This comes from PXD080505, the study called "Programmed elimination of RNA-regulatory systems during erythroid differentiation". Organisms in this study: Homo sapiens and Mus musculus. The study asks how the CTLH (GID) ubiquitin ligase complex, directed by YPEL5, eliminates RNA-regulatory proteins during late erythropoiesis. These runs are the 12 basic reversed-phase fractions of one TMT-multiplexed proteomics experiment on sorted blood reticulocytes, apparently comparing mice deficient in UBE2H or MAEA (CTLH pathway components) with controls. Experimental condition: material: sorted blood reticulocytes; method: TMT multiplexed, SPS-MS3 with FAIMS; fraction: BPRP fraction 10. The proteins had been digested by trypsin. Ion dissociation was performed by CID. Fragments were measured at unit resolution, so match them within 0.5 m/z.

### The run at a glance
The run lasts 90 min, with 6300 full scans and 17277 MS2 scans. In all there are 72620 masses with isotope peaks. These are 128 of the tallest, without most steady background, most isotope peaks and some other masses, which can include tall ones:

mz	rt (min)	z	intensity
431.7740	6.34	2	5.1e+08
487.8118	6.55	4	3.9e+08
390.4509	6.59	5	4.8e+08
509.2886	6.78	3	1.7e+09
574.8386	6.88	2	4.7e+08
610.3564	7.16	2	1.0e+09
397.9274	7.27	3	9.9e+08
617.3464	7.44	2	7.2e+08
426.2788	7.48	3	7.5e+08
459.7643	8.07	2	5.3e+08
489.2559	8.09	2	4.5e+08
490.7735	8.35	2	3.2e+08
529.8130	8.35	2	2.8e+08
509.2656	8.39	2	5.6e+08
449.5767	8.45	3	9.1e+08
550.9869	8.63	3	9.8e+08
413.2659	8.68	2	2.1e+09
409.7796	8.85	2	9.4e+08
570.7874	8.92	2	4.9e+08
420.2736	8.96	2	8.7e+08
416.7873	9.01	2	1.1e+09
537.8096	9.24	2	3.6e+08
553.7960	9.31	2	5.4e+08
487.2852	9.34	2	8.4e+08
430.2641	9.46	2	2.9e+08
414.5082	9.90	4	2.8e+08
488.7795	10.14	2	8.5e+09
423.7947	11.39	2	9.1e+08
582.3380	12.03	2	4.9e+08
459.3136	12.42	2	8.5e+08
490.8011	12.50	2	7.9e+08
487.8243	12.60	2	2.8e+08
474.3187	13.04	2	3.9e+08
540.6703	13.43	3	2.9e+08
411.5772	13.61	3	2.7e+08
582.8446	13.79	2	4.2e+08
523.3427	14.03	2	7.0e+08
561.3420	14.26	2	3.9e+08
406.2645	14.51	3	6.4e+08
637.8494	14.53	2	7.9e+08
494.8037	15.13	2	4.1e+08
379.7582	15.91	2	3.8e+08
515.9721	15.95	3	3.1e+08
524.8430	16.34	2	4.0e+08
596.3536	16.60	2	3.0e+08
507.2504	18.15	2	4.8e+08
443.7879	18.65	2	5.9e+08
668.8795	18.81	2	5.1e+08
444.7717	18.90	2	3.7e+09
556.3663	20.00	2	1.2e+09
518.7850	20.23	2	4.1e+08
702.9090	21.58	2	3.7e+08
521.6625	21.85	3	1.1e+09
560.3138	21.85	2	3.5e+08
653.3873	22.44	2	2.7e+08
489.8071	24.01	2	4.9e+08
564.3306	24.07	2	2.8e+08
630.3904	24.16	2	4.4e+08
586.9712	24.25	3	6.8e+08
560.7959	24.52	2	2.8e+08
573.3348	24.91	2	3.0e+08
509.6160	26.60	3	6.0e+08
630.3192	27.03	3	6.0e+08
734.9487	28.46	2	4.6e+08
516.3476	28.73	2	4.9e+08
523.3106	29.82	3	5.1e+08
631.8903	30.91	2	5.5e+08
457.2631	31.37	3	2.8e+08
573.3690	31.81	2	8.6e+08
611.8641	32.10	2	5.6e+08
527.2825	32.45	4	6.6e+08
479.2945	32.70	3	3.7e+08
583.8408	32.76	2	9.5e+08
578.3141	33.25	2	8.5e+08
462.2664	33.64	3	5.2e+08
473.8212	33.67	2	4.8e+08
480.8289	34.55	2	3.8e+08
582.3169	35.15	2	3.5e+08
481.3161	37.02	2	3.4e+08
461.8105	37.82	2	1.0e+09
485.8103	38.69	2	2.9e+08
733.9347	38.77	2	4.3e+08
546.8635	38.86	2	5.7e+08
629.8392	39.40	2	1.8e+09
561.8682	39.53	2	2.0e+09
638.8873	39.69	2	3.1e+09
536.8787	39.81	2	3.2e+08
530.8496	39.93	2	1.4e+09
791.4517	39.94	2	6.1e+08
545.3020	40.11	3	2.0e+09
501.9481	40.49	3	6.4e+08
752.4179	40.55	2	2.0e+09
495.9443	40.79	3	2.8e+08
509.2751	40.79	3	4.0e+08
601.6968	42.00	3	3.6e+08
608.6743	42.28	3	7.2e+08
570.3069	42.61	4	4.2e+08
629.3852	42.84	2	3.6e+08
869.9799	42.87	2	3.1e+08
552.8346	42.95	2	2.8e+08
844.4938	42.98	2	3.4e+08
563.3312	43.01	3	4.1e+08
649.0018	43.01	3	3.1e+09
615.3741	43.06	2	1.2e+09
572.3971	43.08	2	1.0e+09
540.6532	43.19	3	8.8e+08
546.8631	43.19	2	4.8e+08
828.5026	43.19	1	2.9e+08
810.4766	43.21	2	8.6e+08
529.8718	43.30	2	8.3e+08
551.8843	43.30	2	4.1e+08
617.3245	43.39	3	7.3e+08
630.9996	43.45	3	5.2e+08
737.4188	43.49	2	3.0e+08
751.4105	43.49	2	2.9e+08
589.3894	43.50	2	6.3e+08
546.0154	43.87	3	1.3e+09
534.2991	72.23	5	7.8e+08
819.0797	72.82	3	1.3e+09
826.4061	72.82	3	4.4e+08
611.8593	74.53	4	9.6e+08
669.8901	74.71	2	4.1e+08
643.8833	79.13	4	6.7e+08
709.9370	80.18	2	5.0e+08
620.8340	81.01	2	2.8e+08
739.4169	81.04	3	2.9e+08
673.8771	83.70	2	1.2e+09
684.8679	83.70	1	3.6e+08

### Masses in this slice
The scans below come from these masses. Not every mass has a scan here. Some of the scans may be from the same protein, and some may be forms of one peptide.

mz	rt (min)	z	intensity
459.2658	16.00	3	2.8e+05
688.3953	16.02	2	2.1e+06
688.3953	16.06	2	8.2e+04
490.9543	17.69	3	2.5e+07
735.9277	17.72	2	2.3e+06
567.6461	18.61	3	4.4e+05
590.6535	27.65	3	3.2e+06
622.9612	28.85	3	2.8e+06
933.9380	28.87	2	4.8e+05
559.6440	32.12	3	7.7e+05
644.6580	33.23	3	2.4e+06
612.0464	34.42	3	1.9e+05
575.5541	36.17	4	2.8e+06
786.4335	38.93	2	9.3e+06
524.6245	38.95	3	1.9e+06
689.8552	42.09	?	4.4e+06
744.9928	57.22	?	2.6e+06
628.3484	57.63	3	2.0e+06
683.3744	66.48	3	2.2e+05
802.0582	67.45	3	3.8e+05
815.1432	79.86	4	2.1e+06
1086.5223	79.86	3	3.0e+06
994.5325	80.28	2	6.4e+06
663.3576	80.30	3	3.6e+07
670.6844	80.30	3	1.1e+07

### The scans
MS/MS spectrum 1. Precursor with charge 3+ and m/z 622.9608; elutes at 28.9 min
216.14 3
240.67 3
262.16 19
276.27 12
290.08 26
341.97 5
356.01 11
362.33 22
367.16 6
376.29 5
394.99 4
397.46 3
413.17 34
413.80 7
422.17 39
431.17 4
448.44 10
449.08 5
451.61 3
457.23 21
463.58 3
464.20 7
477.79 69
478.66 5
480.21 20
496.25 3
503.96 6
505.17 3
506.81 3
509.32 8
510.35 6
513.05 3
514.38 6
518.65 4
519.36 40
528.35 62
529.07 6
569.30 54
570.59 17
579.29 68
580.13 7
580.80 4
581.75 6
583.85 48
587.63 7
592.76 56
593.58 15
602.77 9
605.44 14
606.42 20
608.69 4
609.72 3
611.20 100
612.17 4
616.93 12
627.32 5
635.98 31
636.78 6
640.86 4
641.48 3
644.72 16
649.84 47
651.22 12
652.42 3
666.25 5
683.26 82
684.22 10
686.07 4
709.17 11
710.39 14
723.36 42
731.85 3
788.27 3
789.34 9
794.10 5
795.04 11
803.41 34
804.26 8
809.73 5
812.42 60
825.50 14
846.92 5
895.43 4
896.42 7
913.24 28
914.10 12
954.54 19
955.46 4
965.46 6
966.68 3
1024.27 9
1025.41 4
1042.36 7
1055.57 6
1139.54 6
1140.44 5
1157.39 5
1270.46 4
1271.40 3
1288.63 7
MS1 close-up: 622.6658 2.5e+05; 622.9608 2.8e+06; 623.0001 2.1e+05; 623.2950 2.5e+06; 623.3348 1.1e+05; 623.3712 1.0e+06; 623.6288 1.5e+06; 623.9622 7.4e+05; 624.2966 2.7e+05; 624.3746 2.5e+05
Peptide: [TMT6plex]-HIVMDETENFC[Carbamidomethyl]SR (99%)
Protein: Protein SLFN14 (Slfn14, V9GXG1)
Interpreted peaks: y2 at 262.16; b3^2 at 290.08; b4^2 at 356.01; b1 at 367.16; b5^2 at 413.17; y3 at 422.17; y7-H2O^2 at 448.44; y7^2 at 457.23; b6^2 at 477.79; b2 at 480.21; b7-H2O^2 at 519.36; b7^2 at 528.35; y4 at 569.30; b3 or y9^2 at 579.29; b8-H2O^2 at 583.85; b8^2 at 592.76; parent-H2O^3 at 616.93; y10^2 at 644.72; b9^2 at 649.84; y5 at 683.26; y5 13C at 684.22; b4 at 710.39; b10^2 at 723.36; b11^2 at 803.41; y6 at 812.42; b5 at 825.50; b12^2 at 846.92; y7 at 913.24; y7 13C at 914.10; b6 at 954.54; b6 13C at 955.46; y8 at 1042.36; b7 at 1055.57; y9 at 1157.39; y10 at 1288.63

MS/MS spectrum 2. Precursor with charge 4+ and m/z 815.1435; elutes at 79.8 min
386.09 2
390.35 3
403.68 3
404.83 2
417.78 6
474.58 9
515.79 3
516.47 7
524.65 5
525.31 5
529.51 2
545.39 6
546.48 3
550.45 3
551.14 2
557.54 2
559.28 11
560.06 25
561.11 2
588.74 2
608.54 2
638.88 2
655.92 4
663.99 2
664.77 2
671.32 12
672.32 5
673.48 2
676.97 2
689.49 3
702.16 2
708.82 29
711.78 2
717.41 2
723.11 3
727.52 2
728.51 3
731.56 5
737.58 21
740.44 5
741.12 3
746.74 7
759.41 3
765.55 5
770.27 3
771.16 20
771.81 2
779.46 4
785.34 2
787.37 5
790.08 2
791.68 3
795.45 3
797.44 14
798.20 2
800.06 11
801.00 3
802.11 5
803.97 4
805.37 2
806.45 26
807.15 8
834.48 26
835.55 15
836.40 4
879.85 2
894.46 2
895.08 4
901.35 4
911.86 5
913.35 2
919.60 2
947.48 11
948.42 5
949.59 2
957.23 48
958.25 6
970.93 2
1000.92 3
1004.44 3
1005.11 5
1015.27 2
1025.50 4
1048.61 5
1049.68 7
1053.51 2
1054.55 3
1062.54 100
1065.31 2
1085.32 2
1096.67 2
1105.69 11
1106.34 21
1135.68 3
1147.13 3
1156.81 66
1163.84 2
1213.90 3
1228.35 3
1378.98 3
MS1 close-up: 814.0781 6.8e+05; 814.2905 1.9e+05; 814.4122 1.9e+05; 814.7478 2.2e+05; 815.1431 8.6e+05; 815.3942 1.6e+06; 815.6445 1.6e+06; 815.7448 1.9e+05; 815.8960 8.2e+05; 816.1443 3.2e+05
Peptide: [TMT6plex]-VLDNYLTSPLPEEVDETSAEDEGISQR + a sodium ion in place of a proton (+21.982 Da) (site open) (90%)
Protein: Chloride intracellular channel protein 1 (Clic1, Q9Z1Q5)
Interpreted peaks: y5 at 560.06; y5 13C at 561.11; b4 at 671.32; b4 13C at 672.32; y14^2 at 779.46; a5 at 806.45; b5 at 834.48; b5 13C at 835.55; b6 at 947.48; b6 13C at 948.42; y17^2 at 957.23; y9 at 1004.44; b7 at 1048.61; y20^2 at 1105.69; b8 at 1135.68

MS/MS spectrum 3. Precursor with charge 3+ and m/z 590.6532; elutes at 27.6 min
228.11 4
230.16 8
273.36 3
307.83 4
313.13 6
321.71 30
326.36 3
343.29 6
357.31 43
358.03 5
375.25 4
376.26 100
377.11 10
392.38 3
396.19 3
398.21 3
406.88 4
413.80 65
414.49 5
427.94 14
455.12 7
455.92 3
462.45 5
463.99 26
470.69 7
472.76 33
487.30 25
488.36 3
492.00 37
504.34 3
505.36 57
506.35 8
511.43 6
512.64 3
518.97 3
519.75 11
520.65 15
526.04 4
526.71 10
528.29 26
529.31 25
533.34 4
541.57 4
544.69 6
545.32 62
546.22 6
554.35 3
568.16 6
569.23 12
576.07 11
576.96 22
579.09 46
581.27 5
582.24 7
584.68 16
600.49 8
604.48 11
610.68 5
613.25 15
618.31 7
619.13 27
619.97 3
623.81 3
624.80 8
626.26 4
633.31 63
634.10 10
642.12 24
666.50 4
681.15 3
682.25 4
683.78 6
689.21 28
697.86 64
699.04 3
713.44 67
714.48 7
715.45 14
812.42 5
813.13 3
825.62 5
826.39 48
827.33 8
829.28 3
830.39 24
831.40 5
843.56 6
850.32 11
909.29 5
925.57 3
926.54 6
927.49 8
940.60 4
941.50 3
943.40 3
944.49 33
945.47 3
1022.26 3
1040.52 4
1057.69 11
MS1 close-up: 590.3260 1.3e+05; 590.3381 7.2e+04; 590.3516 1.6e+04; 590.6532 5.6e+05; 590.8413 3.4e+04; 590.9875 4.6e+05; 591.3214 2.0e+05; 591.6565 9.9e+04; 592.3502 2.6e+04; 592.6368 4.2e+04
Peptide: [TMT6plex]-NSNPALNDN[Ammonia-loss]LEK[TMT6plex] (75%); else another sequence or form (25%)
Protein: Chloride intracellular channel protein 1 (Clic1, Q9Z1Q5), if the peptide is right
Interpreted peaks: b4^2 at 321.71; b5^2 at 357.31; y1 at 376.26; y1 13C at 377.11; b6^2 at 413.80; y6^2 at 472.76; y2-H2O at 487.30; y2 at 505.36; y2 13C at 506.35; b8^2 or b3-NH3 at 528.29; b3 at 545.32; b3 13C at 546.22; b9^2 at 576.96; parent-H2O^3 at 584.68; y9-H2O^2 at 604.48; y9^2 at 613.25; y3 at 618.31; b10^2 at 633.31; b11^2 at 697.86; b5 at 713.44; b5 13C at 714.48; y4 at 715.45; y5-H2O at 812.42; b6 at 826.39; b6 13C at 827.33; y5 at 830.39; y5 13C at 831.40; y6-NH3 at 927.49; b7 at 940.60; y6 at 944.49; y6 13C at 945.47; y7 at 1057.69

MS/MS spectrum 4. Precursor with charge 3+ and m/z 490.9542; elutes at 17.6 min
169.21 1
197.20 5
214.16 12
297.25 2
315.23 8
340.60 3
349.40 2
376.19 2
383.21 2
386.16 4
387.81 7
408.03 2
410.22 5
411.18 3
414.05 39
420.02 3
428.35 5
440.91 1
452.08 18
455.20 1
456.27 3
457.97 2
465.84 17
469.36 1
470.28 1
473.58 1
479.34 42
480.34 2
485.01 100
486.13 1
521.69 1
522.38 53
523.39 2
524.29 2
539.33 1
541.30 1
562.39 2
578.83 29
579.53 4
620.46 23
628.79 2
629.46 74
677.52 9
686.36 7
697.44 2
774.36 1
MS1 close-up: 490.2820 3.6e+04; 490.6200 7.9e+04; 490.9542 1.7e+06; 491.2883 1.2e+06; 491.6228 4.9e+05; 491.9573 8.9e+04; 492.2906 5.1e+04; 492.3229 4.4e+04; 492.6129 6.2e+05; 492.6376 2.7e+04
Peptide: VNTLIRPDGEK[TMT6plex] (99%)
Protein: Large ribosomal subunit protein uL23 (Rpl23a, P62751)
Interpreted peaks: b2-NH3 at 197.20; b2 at 214.16; b3 at 315.23; y1 at 376.19; y5^2 at 387.81; b4-H2O at 410.22; b4 at 428.35; y10-H2O^3 at 452.08; y6^2 at 465.84; parent-H2O^3 at 485.01; y7^2 at 522.38; y8^2 at 578.83; y9-H2O^2 at 620.46; y9^2 at 629.46; y4 or y10-H2O^2 at 677.52; y10^2 at 686.36; b6 at 697.44

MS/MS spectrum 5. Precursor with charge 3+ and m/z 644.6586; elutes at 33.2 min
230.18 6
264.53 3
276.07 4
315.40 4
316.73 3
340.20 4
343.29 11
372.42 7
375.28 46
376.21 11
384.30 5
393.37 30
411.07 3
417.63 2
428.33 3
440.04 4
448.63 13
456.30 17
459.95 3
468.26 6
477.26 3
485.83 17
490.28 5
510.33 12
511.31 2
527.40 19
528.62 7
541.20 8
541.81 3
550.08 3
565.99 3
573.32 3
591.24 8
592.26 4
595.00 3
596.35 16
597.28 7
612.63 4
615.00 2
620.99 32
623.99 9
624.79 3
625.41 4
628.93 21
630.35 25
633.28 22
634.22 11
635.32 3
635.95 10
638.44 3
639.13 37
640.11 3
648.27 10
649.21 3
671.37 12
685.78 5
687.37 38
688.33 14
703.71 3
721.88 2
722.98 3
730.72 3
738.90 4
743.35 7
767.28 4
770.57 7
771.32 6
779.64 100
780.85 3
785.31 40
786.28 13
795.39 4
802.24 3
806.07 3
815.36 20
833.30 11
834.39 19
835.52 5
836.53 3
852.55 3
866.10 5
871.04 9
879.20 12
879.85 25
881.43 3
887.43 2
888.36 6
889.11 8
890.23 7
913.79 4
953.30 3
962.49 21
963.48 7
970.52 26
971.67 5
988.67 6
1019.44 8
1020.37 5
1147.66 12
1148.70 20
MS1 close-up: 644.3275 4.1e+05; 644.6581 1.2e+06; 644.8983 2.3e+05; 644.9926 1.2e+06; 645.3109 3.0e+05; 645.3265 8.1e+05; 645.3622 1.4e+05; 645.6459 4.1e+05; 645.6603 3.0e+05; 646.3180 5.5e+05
Peptide: [TMT6plex]-LIAC[Carbamidomethyl]FQGQHGTDAER (99%)
Protein: Rho GTPase-activating protein 17 (Arhgap17, Q3UIA2)
Interpreted peaks: b1 at 343.29; y3 at 375.28; y3 13C at 376.21; y7^2 at 393.37; a2 at 428.33; b2 at 456.30; y9^2 at 485.83; y4 at 490.28; b7^2 at 510.33; b3 at 527.40; y5 at 591.24; y5 13C at 592.26; y6-H2O at 630.35; y6 at 648.27; y6 13C at 649.21; b10^2 at 671.37; b4 at 687.37; b4 13C at 688.33; b11^2 at 721.88; y13^2 at 738.90; b12^2 at 779.64; y7 at 785.31; y7 13C at 786.28; y14^2 at 795.39; b13^2 at 815.36; b5 at 834.39; b5 13C at 835.52; b14^2 at 879.85; b6 at 962.49; b6 13C at 963.48; y9 at 970.52; y9 13C at 971.67; b7 at 1019.44; b7 13C at 1020.37; b8 at 1147.66

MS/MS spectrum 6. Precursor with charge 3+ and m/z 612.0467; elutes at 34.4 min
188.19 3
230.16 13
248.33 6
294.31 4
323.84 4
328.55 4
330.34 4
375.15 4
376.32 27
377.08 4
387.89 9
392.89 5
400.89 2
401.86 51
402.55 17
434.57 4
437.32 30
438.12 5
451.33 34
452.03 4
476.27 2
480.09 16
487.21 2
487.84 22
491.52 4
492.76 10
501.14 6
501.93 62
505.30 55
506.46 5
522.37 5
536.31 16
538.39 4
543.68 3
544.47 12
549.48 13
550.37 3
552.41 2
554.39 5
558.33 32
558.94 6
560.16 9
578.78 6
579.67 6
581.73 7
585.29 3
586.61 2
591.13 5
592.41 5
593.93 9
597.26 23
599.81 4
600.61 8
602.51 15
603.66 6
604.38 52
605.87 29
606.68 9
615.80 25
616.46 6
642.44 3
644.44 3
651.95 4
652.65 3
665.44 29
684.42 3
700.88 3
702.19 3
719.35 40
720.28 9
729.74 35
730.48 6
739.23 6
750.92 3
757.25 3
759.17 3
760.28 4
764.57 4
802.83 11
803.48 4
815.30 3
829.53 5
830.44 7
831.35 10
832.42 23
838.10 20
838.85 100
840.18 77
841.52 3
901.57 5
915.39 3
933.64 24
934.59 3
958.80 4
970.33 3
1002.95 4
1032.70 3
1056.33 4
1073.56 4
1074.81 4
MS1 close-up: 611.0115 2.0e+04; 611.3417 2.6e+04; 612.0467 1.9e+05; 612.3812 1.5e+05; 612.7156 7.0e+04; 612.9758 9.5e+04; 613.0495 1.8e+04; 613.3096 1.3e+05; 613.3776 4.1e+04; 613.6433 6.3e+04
Peptide: [TMT6plex]-K[TMT6plex]SQVTLDVEK[TMT6plex] (99%)
Protein: GRIP and coiled-coil domain-containing protein 1 (Gcc1, Q9D4H2)
Interpreted peaks: y1 at 376.32; b3^2 at 401.86; b4^2 at 451.33; b5-H2O^2 at 492.76; b5^2 at 501.93; y2 at 505.30; y2 13C at 506.46; b6-H2O^2 at 549.48; b6^2 at 558.33; y3 at 604.38; b8^2 at 665.44; y4 at 719.35; y4 13C at 720.28; b9^2 at 729.74; y5 at 832.42; b4 at 901.57; y6 at 933.64; y6 13C at 934.59; y7 at 1032.70

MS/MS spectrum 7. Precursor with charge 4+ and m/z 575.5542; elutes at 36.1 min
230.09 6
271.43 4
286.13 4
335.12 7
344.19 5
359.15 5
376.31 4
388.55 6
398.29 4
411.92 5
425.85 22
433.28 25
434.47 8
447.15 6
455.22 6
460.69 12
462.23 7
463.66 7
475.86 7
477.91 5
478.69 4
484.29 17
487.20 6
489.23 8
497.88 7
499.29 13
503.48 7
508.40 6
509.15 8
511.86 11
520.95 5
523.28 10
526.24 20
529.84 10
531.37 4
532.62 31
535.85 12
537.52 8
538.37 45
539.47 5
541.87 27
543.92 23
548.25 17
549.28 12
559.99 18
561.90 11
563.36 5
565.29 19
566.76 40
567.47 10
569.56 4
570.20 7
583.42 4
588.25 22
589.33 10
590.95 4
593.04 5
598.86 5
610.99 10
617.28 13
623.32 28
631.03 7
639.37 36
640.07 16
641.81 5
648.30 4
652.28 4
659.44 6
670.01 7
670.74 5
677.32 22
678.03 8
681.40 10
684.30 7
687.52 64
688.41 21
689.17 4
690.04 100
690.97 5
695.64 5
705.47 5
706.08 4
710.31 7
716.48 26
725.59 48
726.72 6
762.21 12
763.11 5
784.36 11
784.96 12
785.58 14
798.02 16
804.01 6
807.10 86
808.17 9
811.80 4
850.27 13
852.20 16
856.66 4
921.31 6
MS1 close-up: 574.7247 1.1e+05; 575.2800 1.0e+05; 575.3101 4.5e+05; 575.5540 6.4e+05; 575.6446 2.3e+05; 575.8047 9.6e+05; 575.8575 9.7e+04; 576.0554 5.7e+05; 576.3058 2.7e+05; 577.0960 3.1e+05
Peptide: no confident match

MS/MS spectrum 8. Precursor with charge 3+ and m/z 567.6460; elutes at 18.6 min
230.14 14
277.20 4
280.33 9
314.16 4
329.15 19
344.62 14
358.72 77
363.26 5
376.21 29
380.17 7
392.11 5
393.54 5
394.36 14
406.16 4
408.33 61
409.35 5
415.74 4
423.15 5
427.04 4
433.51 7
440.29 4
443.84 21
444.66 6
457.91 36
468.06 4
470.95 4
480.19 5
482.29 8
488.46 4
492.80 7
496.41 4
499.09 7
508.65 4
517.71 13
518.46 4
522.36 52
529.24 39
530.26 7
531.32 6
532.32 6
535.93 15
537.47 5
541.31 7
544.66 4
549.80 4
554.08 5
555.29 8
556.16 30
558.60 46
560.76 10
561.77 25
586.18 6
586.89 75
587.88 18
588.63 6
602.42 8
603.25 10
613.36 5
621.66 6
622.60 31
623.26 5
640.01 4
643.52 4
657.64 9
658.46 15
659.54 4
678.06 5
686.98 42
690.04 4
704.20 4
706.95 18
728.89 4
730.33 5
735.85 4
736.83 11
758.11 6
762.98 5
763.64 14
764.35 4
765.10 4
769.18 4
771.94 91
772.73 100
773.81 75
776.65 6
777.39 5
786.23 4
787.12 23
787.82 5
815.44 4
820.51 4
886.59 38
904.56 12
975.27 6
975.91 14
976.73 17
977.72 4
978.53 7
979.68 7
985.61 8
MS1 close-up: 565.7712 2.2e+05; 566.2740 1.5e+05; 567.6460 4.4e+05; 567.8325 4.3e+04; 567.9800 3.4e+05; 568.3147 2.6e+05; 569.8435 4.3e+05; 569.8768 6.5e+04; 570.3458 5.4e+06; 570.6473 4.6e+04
Peptide: [TMT6plex]-K[TMT6plex]EVVEEAEN[Ammonia-loss]GR (70%); else another sequence or form (30%)
Protein: Prothymosin alpha (Ptma, P26350), if the peptide is right
Interpreted peaks: y3 at 329.15; b2^2 at 358.72; y7^2 at 394.36; b3^2 at 408.33; y8^2 at 443.84; b4^2 or y4 at 457.91; b5^2 at 522.36; y5 at 529.24; y5 13C at 530.26; parent-H2O^3 at 561.77; b6^2 at 586.89; b7^2 at 622.60; y6 at 658.46; y6 13C at 659.54; b8^2 at 686.98; b3 at 815.44; y8 at 886.59; y9 at 985.61

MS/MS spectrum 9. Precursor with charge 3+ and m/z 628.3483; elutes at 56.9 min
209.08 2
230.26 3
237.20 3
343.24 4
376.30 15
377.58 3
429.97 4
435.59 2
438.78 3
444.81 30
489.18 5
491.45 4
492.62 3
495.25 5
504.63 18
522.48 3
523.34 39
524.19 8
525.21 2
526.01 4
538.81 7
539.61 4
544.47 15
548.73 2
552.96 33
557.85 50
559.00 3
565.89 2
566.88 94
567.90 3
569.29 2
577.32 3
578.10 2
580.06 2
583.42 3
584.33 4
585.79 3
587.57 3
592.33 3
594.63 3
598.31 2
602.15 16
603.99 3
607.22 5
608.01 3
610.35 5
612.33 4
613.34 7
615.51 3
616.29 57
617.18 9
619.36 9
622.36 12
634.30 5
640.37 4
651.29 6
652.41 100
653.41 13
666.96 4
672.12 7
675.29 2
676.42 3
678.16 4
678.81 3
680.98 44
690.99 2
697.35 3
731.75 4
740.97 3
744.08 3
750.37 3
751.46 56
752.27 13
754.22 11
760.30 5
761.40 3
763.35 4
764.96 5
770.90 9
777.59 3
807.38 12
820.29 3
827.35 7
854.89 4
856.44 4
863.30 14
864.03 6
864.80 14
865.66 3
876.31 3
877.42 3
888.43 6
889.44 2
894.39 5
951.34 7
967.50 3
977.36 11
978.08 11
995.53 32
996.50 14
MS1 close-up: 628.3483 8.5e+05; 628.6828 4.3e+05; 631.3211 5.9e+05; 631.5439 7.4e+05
Peptide: [TMT6plex]-LSFTESTHVEFK[TMT6plex] (99%)
Protein: Protein SLFN14 (Slfn14, V9GXG1)
Interpreted peaks: b1 at 343.24; y1 at 376.30; y5^2 at 444.81; y6^2 at 495.25; y2 at 523.34; y2 13C at 524.19; y7^2 at 538.81; b8-H2O^2 at 557.85; b8^2 at 566.88; b3 at 577.32; b9^2 at 616.29; parent-H2O^3 at 622.36; y3 at 652.41; y3 13C at 653.41; b10^2 at 680.98; y4 at 751.46; y4 13C at 752.27; b11^2 at 754.22; y11^2 at 770.90; b5 at 807.38; y5 at 888.43; y5 13C at 889.44; b6 at 894.39; b7 at 995.53; b7 13C at 996.50

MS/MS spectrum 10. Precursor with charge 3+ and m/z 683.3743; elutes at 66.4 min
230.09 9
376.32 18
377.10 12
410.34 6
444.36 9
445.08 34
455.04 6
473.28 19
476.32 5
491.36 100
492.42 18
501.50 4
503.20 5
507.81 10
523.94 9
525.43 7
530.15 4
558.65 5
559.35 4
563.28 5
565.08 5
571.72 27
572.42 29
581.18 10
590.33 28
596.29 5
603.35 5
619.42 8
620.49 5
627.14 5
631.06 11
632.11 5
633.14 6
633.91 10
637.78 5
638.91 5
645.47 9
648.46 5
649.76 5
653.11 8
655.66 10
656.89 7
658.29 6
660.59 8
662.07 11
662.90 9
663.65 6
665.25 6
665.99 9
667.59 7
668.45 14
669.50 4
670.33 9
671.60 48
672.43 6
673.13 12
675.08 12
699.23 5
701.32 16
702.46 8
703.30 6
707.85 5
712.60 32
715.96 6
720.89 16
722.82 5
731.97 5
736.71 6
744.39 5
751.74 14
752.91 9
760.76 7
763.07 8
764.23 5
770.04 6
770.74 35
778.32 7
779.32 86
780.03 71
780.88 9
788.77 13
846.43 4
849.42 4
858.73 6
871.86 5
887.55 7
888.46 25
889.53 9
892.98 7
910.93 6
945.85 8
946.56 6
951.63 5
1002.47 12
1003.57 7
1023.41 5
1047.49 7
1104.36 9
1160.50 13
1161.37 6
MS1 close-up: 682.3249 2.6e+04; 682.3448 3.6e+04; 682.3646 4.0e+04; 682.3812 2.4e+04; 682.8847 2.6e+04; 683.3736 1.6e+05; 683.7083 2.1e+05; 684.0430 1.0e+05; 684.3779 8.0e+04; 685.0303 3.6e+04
Peptide: [TMT6plex]-TGLSLWDTGPSNVDK[TMT6plex] (99%)
Protein: Serine/threonine-protein kinase Chk1 (Chek1, O35280)
Interpreted peaks: y1 at 376.32; y6^2 at 445.08; y2 at 491.36; y2 13C at 492.42; y8^2 at 523.94; b9-H2O^2 at 571.72; y9^2 or b9^2 at 581.18; y3 at 590.33; b11^2 at 673.13; b5 at 701.32; b5 13C at 702.46; b12-H2O^2 at 720.89; b13-H2O^2 at 770.74; b13^2 at 779.32; b6 at 887.55; y6 at 888.46; y6 13C at 889.53; b7 at 1002.47; b7 13C at 1003.57; b9 at 1160.50; b9 13C at 1161.37

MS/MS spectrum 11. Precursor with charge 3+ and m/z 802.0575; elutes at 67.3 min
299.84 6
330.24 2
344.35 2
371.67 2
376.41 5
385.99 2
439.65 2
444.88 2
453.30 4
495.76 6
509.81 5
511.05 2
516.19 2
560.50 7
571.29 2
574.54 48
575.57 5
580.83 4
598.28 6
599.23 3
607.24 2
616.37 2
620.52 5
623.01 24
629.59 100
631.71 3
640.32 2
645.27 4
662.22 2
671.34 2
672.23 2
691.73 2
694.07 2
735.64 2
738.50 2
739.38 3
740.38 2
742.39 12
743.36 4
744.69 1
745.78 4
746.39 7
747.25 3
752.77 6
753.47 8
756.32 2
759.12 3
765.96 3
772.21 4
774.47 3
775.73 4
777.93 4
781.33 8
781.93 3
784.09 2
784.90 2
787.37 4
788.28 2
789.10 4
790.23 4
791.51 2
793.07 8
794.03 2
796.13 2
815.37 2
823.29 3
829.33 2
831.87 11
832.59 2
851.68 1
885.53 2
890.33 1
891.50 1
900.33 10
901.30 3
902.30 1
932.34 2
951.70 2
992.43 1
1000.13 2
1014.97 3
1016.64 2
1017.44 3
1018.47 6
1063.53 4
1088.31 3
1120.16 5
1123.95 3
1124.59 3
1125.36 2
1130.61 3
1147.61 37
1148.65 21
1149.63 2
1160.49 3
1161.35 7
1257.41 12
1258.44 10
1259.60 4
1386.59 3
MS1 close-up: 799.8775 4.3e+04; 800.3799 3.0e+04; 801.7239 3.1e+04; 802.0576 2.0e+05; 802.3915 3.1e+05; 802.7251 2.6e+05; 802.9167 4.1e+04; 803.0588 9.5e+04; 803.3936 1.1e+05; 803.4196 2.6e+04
Peptide: no peptide assigned

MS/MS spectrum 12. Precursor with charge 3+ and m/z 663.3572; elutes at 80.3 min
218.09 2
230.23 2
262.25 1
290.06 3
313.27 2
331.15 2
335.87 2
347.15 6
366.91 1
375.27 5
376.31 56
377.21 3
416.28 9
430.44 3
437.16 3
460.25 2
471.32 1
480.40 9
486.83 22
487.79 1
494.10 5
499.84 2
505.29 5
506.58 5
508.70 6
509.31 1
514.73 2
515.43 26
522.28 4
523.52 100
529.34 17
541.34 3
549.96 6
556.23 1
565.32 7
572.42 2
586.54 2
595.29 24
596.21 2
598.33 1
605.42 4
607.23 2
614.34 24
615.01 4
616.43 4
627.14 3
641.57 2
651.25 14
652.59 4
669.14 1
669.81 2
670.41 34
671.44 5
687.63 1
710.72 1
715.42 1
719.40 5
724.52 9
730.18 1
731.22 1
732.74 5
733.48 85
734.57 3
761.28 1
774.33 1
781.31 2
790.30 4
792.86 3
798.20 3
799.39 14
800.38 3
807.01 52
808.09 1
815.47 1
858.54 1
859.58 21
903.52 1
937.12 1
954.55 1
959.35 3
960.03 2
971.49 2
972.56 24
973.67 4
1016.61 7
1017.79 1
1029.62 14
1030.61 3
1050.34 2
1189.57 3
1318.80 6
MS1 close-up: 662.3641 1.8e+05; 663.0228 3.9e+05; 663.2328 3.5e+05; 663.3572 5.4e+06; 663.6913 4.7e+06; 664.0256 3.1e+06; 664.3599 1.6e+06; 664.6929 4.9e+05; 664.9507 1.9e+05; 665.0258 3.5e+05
Peptide: [TMT6plex]-SVLSDQLGC[Carbamidomethyl]EFFK[TMT6plex] (99%)
Protein: Protein SLFN14 (Slfn14, V9GXG1)
Interpreted peaks: y3^2 at 335.87; y1 at 376.31; y1 13C at 377.21; b2 at 416.28; b6^2 at 430.44; y5^2 at 480.40; b7^2 at 486.83; y2-H2O at 505.29; y6^2 at 508.70; b8^2 at 515.43; y2 at 523.52; b3 at 529.34; y7^2 at 565.32; b9^2 at 595.29; b4 at 616.43; y3 at 670.41; y3 13C at 671.44; b11-H2O^2 at 724.52; b11^2 at 733.48; y4 at 799.39; y4 13C at 800.38; b12^2 at 807.01; b6 at 859.58; y5 at 959.35; b7 at 972.56; b7 13C at 973.67; y6 at 1016.61; y6 13C at 1017.79; b8 at 1029.62; b8 13C at 1030.61; b9 at 1189.57; b10 at 1318.80

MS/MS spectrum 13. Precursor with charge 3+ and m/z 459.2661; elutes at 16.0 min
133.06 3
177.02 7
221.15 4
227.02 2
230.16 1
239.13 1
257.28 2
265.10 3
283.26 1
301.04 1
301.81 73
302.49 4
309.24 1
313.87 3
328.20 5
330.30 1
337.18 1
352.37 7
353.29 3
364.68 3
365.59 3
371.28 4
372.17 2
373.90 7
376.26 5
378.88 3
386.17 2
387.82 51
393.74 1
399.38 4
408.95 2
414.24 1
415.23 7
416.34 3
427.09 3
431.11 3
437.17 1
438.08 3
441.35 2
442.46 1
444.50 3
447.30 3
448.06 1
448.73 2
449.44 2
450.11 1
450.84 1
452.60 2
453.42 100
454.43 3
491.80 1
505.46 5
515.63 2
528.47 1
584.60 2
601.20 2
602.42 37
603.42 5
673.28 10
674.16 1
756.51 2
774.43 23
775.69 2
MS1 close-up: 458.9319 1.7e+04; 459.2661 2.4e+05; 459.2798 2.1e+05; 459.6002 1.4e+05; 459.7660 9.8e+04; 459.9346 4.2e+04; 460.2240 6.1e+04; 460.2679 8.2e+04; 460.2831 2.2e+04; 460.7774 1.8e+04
Peptide: [TMT6plex]-DVASATPEK[TMT6plex] (98%)
Protein: Polymerase delta-interacting protein 2 (Poldip2, Q91VA6)
Interpreted peaks: b4^2 at 301.81; y4^2 at 352.37; y1 at 376.26; y5^2 or b6^2 at 387.82; parent-H2O^3 at 453.42; y2 at 505.46; y3 at 602.42; y3 13C at 603.42; b5 at 673.28; b5 13C at 674.16; b6 or y5 at 774.43

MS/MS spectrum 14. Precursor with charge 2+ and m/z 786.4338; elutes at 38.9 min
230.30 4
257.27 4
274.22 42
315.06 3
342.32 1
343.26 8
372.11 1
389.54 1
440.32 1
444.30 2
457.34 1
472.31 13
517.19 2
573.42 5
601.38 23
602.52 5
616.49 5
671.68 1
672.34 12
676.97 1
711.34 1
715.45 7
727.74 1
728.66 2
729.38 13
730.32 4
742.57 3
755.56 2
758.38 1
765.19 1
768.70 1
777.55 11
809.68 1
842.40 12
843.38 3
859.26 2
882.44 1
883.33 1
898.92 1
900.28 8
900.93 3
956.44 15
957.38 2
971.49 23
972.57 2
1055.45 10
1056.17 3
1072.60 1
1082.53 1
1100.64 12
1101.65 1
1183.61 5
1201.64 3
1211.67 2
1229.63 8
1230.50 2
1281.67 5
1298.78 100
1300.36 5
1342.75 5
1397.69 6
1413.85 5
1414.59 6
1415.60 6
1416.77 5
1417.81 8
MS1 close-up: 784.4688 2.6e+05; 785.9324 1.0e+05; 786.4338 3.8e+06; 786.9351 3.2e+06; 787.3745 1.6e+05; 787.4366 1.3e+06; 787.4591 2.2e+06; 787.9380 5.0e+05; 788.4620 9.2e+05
Peptide: [TMT6plex]-LEEAGINVQDVR (99%)
Protein: Terminal nucleotidyltransferase 5C (Tent5c, Q5SSF7)
Interpreted peaks: y2-NH3 at 257.27; y2 at 274.22; a1 at 315.06; b1 at 343.26; b2 at 472.31; y4 at 517.19; a3 at 573.42; b3 at 601.38; b3 13C at 602.52; y5 at 616.49; b4 at 672.34; b5 at 729.38; parent-H2O^2 at 777.55; b6 at 842.40; y8 at 900.28; b7 at 956.44; b7 13C at 957.38; y9 at 971.49; y9 13C at 972.57; b8 at 1055.45; y10 at 1100.64; y10 13C at 1101.65; b9 at 1183.61; y11-H2O at 1211.67; y11 at 1229.63; y11 13C at 1230.50; b10-NH3 at 1281.67; b10 at 1298.78; b11 at 1397.69

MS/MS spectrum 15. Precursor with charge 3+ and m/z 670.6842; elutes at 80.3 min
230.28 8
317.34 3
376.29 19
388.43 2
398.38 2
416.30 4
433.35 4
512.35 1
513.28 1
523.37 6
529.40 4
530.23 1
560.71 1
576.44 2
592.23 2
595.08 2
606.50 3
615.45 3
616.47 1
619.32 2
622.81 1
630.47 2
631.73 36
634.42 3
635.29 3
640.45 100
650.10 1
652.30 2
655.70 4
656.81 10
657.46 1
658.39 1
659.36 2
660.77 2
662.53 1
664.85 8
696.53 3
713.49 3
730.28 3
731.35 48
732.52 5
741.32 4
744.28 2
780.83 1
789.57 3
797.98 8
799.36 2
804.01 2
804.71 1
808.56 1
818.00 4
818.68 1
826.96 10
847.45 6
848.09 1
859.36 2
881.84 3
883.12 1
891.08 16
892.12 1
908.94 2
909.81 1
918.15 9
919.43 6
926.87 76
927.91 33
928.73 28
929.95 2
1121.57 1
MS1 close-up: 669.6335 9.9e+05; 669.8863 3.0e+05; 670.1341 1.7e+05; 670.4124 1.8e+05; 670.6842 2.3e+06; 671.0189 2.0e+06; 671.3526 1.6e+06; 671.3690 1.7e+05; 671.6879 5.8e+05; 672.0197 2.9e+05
Relative to scan 12, this peptide measures about 21.98 Da heavier. Recurring here: scan 12's b2, b3, y1 and y2. Shifted by that mass, divided by the ion's charge: scan 12's b11^2 to 744.28, b12^2 to 818.00, y7^2 to 576.44.
Peptide: [TMT6plex]-SVLSDQLGC[Carbamidomethyl]EFFK[TMT6plex] + a sodium ion in place of a proton (+21.982 Da) (site open) (90%)
Protein: Protein SLFN14 (Slfn14, V9GXG1)
Interpreted peaks: b1 at 317.34; y1 at 376.29; b2 at 416.30; y2 at 523.37; b3 at 529.40; b3 13C at 530.23; y7^2 at 576.44; y8^2 at 640.45; b5-H2O at 713.49; b5 at 731.35; b5 13C at 732.52; y10^2 at 741.32; b11^2 at 744.28; y11^2 at 797.98; b12^2 at 818.00; y12^2 at 847.45

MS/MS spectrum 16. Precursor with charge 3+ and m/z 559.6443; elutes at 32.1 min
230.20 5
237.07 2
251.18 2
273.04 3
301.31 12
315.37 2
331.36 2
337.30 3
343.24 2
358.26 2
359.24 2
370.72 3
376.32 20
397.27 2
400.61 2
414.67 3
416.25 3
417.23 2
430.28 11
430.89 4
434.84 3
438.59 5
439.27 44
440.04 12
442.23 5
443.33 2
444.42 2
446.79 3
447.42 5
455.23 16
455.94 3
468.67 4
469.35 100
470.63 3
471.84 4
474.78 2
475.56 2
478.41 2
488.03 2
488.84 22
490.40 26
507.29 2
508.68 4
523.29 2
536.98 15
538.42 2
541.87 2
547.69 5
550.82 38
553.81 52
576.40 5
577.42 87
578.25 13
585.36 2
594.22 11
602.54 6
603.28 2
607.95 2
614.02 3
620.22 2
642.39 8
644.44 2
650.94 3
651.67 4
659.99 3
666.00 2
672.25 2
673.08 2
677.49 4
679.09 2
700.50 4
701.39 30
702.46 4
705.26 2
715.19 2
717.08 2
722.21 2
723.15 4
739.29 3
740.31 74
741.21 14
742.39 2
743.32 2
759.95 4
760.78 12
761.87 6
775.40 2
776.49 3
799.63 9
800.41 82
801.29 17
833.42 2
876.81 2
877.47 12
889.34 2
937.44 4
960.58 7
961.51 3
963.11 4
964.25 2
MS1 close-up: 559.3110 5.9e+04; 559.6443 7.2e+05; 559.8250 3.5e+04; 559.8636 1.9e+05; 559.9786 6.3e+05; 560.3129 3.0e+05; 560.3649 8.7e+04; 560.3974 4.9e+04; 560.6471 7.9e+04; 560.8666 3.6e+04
Peptide: [TMT6plex]-EGWVVHYSNK[TMT6plex] (99%)
Protein: Serine/threonine-protein kinase D2 (Prkd2, Q8BZ03)
Interpreted peaks: y1 at 376.32; b2 at 416.25; y5-H2O^2 at 430.28; y5^2 at 439.27; b6^2 at 469.35; y6^2 at 488.84; y2 at 490.40; b7^2 at 550.82; parent-H2O^3 at 553.81; y3 at 577.42; y3 13C at 578.25; b8^2 at 594.22; b4 at 701.39; b4 13C at 702.46; y4 at 740.31; y4 13C at 741.21; b5 at 800.41; b5 13C at 801.29; y5 at 877.47; b6 at 937.44

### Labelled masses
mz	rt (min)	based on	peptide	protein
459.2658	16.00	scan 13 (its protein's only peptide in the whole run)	[TMT6plex]-DVASATPEK[TMT6plex]	Poldip2 (rests on one peptide)
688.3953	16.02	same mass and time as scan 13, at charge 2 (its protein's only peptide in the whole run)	[TMT6plex]-DVASATPEK[TMT6plex]	Poldip2 (rests on one peptide)
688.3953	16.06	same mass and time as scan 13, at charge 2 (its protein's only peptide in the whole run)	[TMT6plex]-DVASATPEK[TMT6plex]	Poldip2 (rests on one peptide)
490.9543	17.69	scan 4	VNTLIRPDGEK[TMT6plex]	Rpl23a
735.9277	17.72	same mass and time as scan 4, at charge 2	VNTLIRPDGEK[TMT6plex]	Rpl23a
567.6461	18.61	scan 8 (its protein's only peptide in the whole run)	[TMT6plex]-K[TMT6plex]EVVEEAEN[Ammonia-loss]GR (uncertain)	Ptma, if the peptide is right (rests on one peptide)
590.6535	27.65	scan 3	[TMT6plex]-NSNPALNDN[Ammonia-loss]LEK[TMT6plex] (uncertain)	Clic1, if the peptide is right
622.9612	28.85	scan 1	[TMT6plex]-HIVMDETENFC[Carbamidomethyl]SR	Slfn14
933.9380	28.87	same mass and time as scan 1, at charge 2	[TMT6plex]-HIVMDETENFC[Carbamidomethyl]SR	Slfn14
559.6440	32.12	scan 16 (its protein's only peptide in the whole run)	[TMT6plex]-EGWVVHYSNK[TMT6plex]	Prkd2 (rests on one peptide)
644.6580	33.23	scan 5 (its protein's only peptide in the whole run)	[TMT6plex]-LIAC[Carbamidomethyl]FQGQHGTDAER	Arhgap17 (rests on one peptide)
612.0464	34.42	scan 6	[TMT6plex]-K[TMT6plex]SQVTLDVEK[TMT6plex]	Gcc1
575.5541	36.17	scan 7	not assigned	-
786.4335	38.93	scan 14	[TMT6plex]-LEEAGINVQDVR	Tent5c
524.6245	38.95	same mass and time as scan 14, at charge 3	[TMT6plex]-LEEAGINVQDVR	Tent5c
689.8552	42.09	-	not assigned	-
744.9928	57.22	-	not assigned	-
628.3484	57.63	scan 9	[TMT6plex]-LSFTESTHVEFK[TMT6plex]	Slfn14
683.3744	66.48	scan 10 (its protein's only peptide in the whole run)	[TMT6plex]-TGLSLWDTGPSNVDK[TMT6plex]	Chek1 (rests on one peptide)
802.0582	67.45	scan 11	not assigned	-
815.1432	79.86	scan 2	[TMT6plex]-VLDNYLTSPLPEEVDETSAEDEGISQR with a sodium ion in place of a proton (+21.982 Da); the site is not settled	Clic1
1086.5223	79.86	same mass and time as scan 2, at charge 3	[TMT6plex]-VLDNYLTSPLPEEVDETSAEDEGISQR, carrying a sodium ion in place of a proton (+21.982 Da) at an undetermined site	Clic1
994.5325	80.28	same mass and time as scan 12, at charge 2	[TMT6plex]-SVLSDQLGC[Carbamidomethyl]EFFK[TMT6plex]	Slfn14
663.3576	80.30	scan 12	[TMT6plex]-SVLSDQLGC[Carbamidomethyl]EFFK[TMT6plex]	Slfn14
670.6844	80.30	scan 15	[TMT6plex]-SVLSDQLGC[Carbamidomethyl]EFFK[TMT6plex] plus a sodium ion in place of a proton (+21.982 Da), site not determined	Slfn14

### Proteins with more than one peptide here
- Scans 1, 9, 12 and 15: 3 peptides of Protein SLFN14 (Slfn14, V9GXG1). These scans cover residues 191-202, 548-560 and 649-661 of its 899 residues.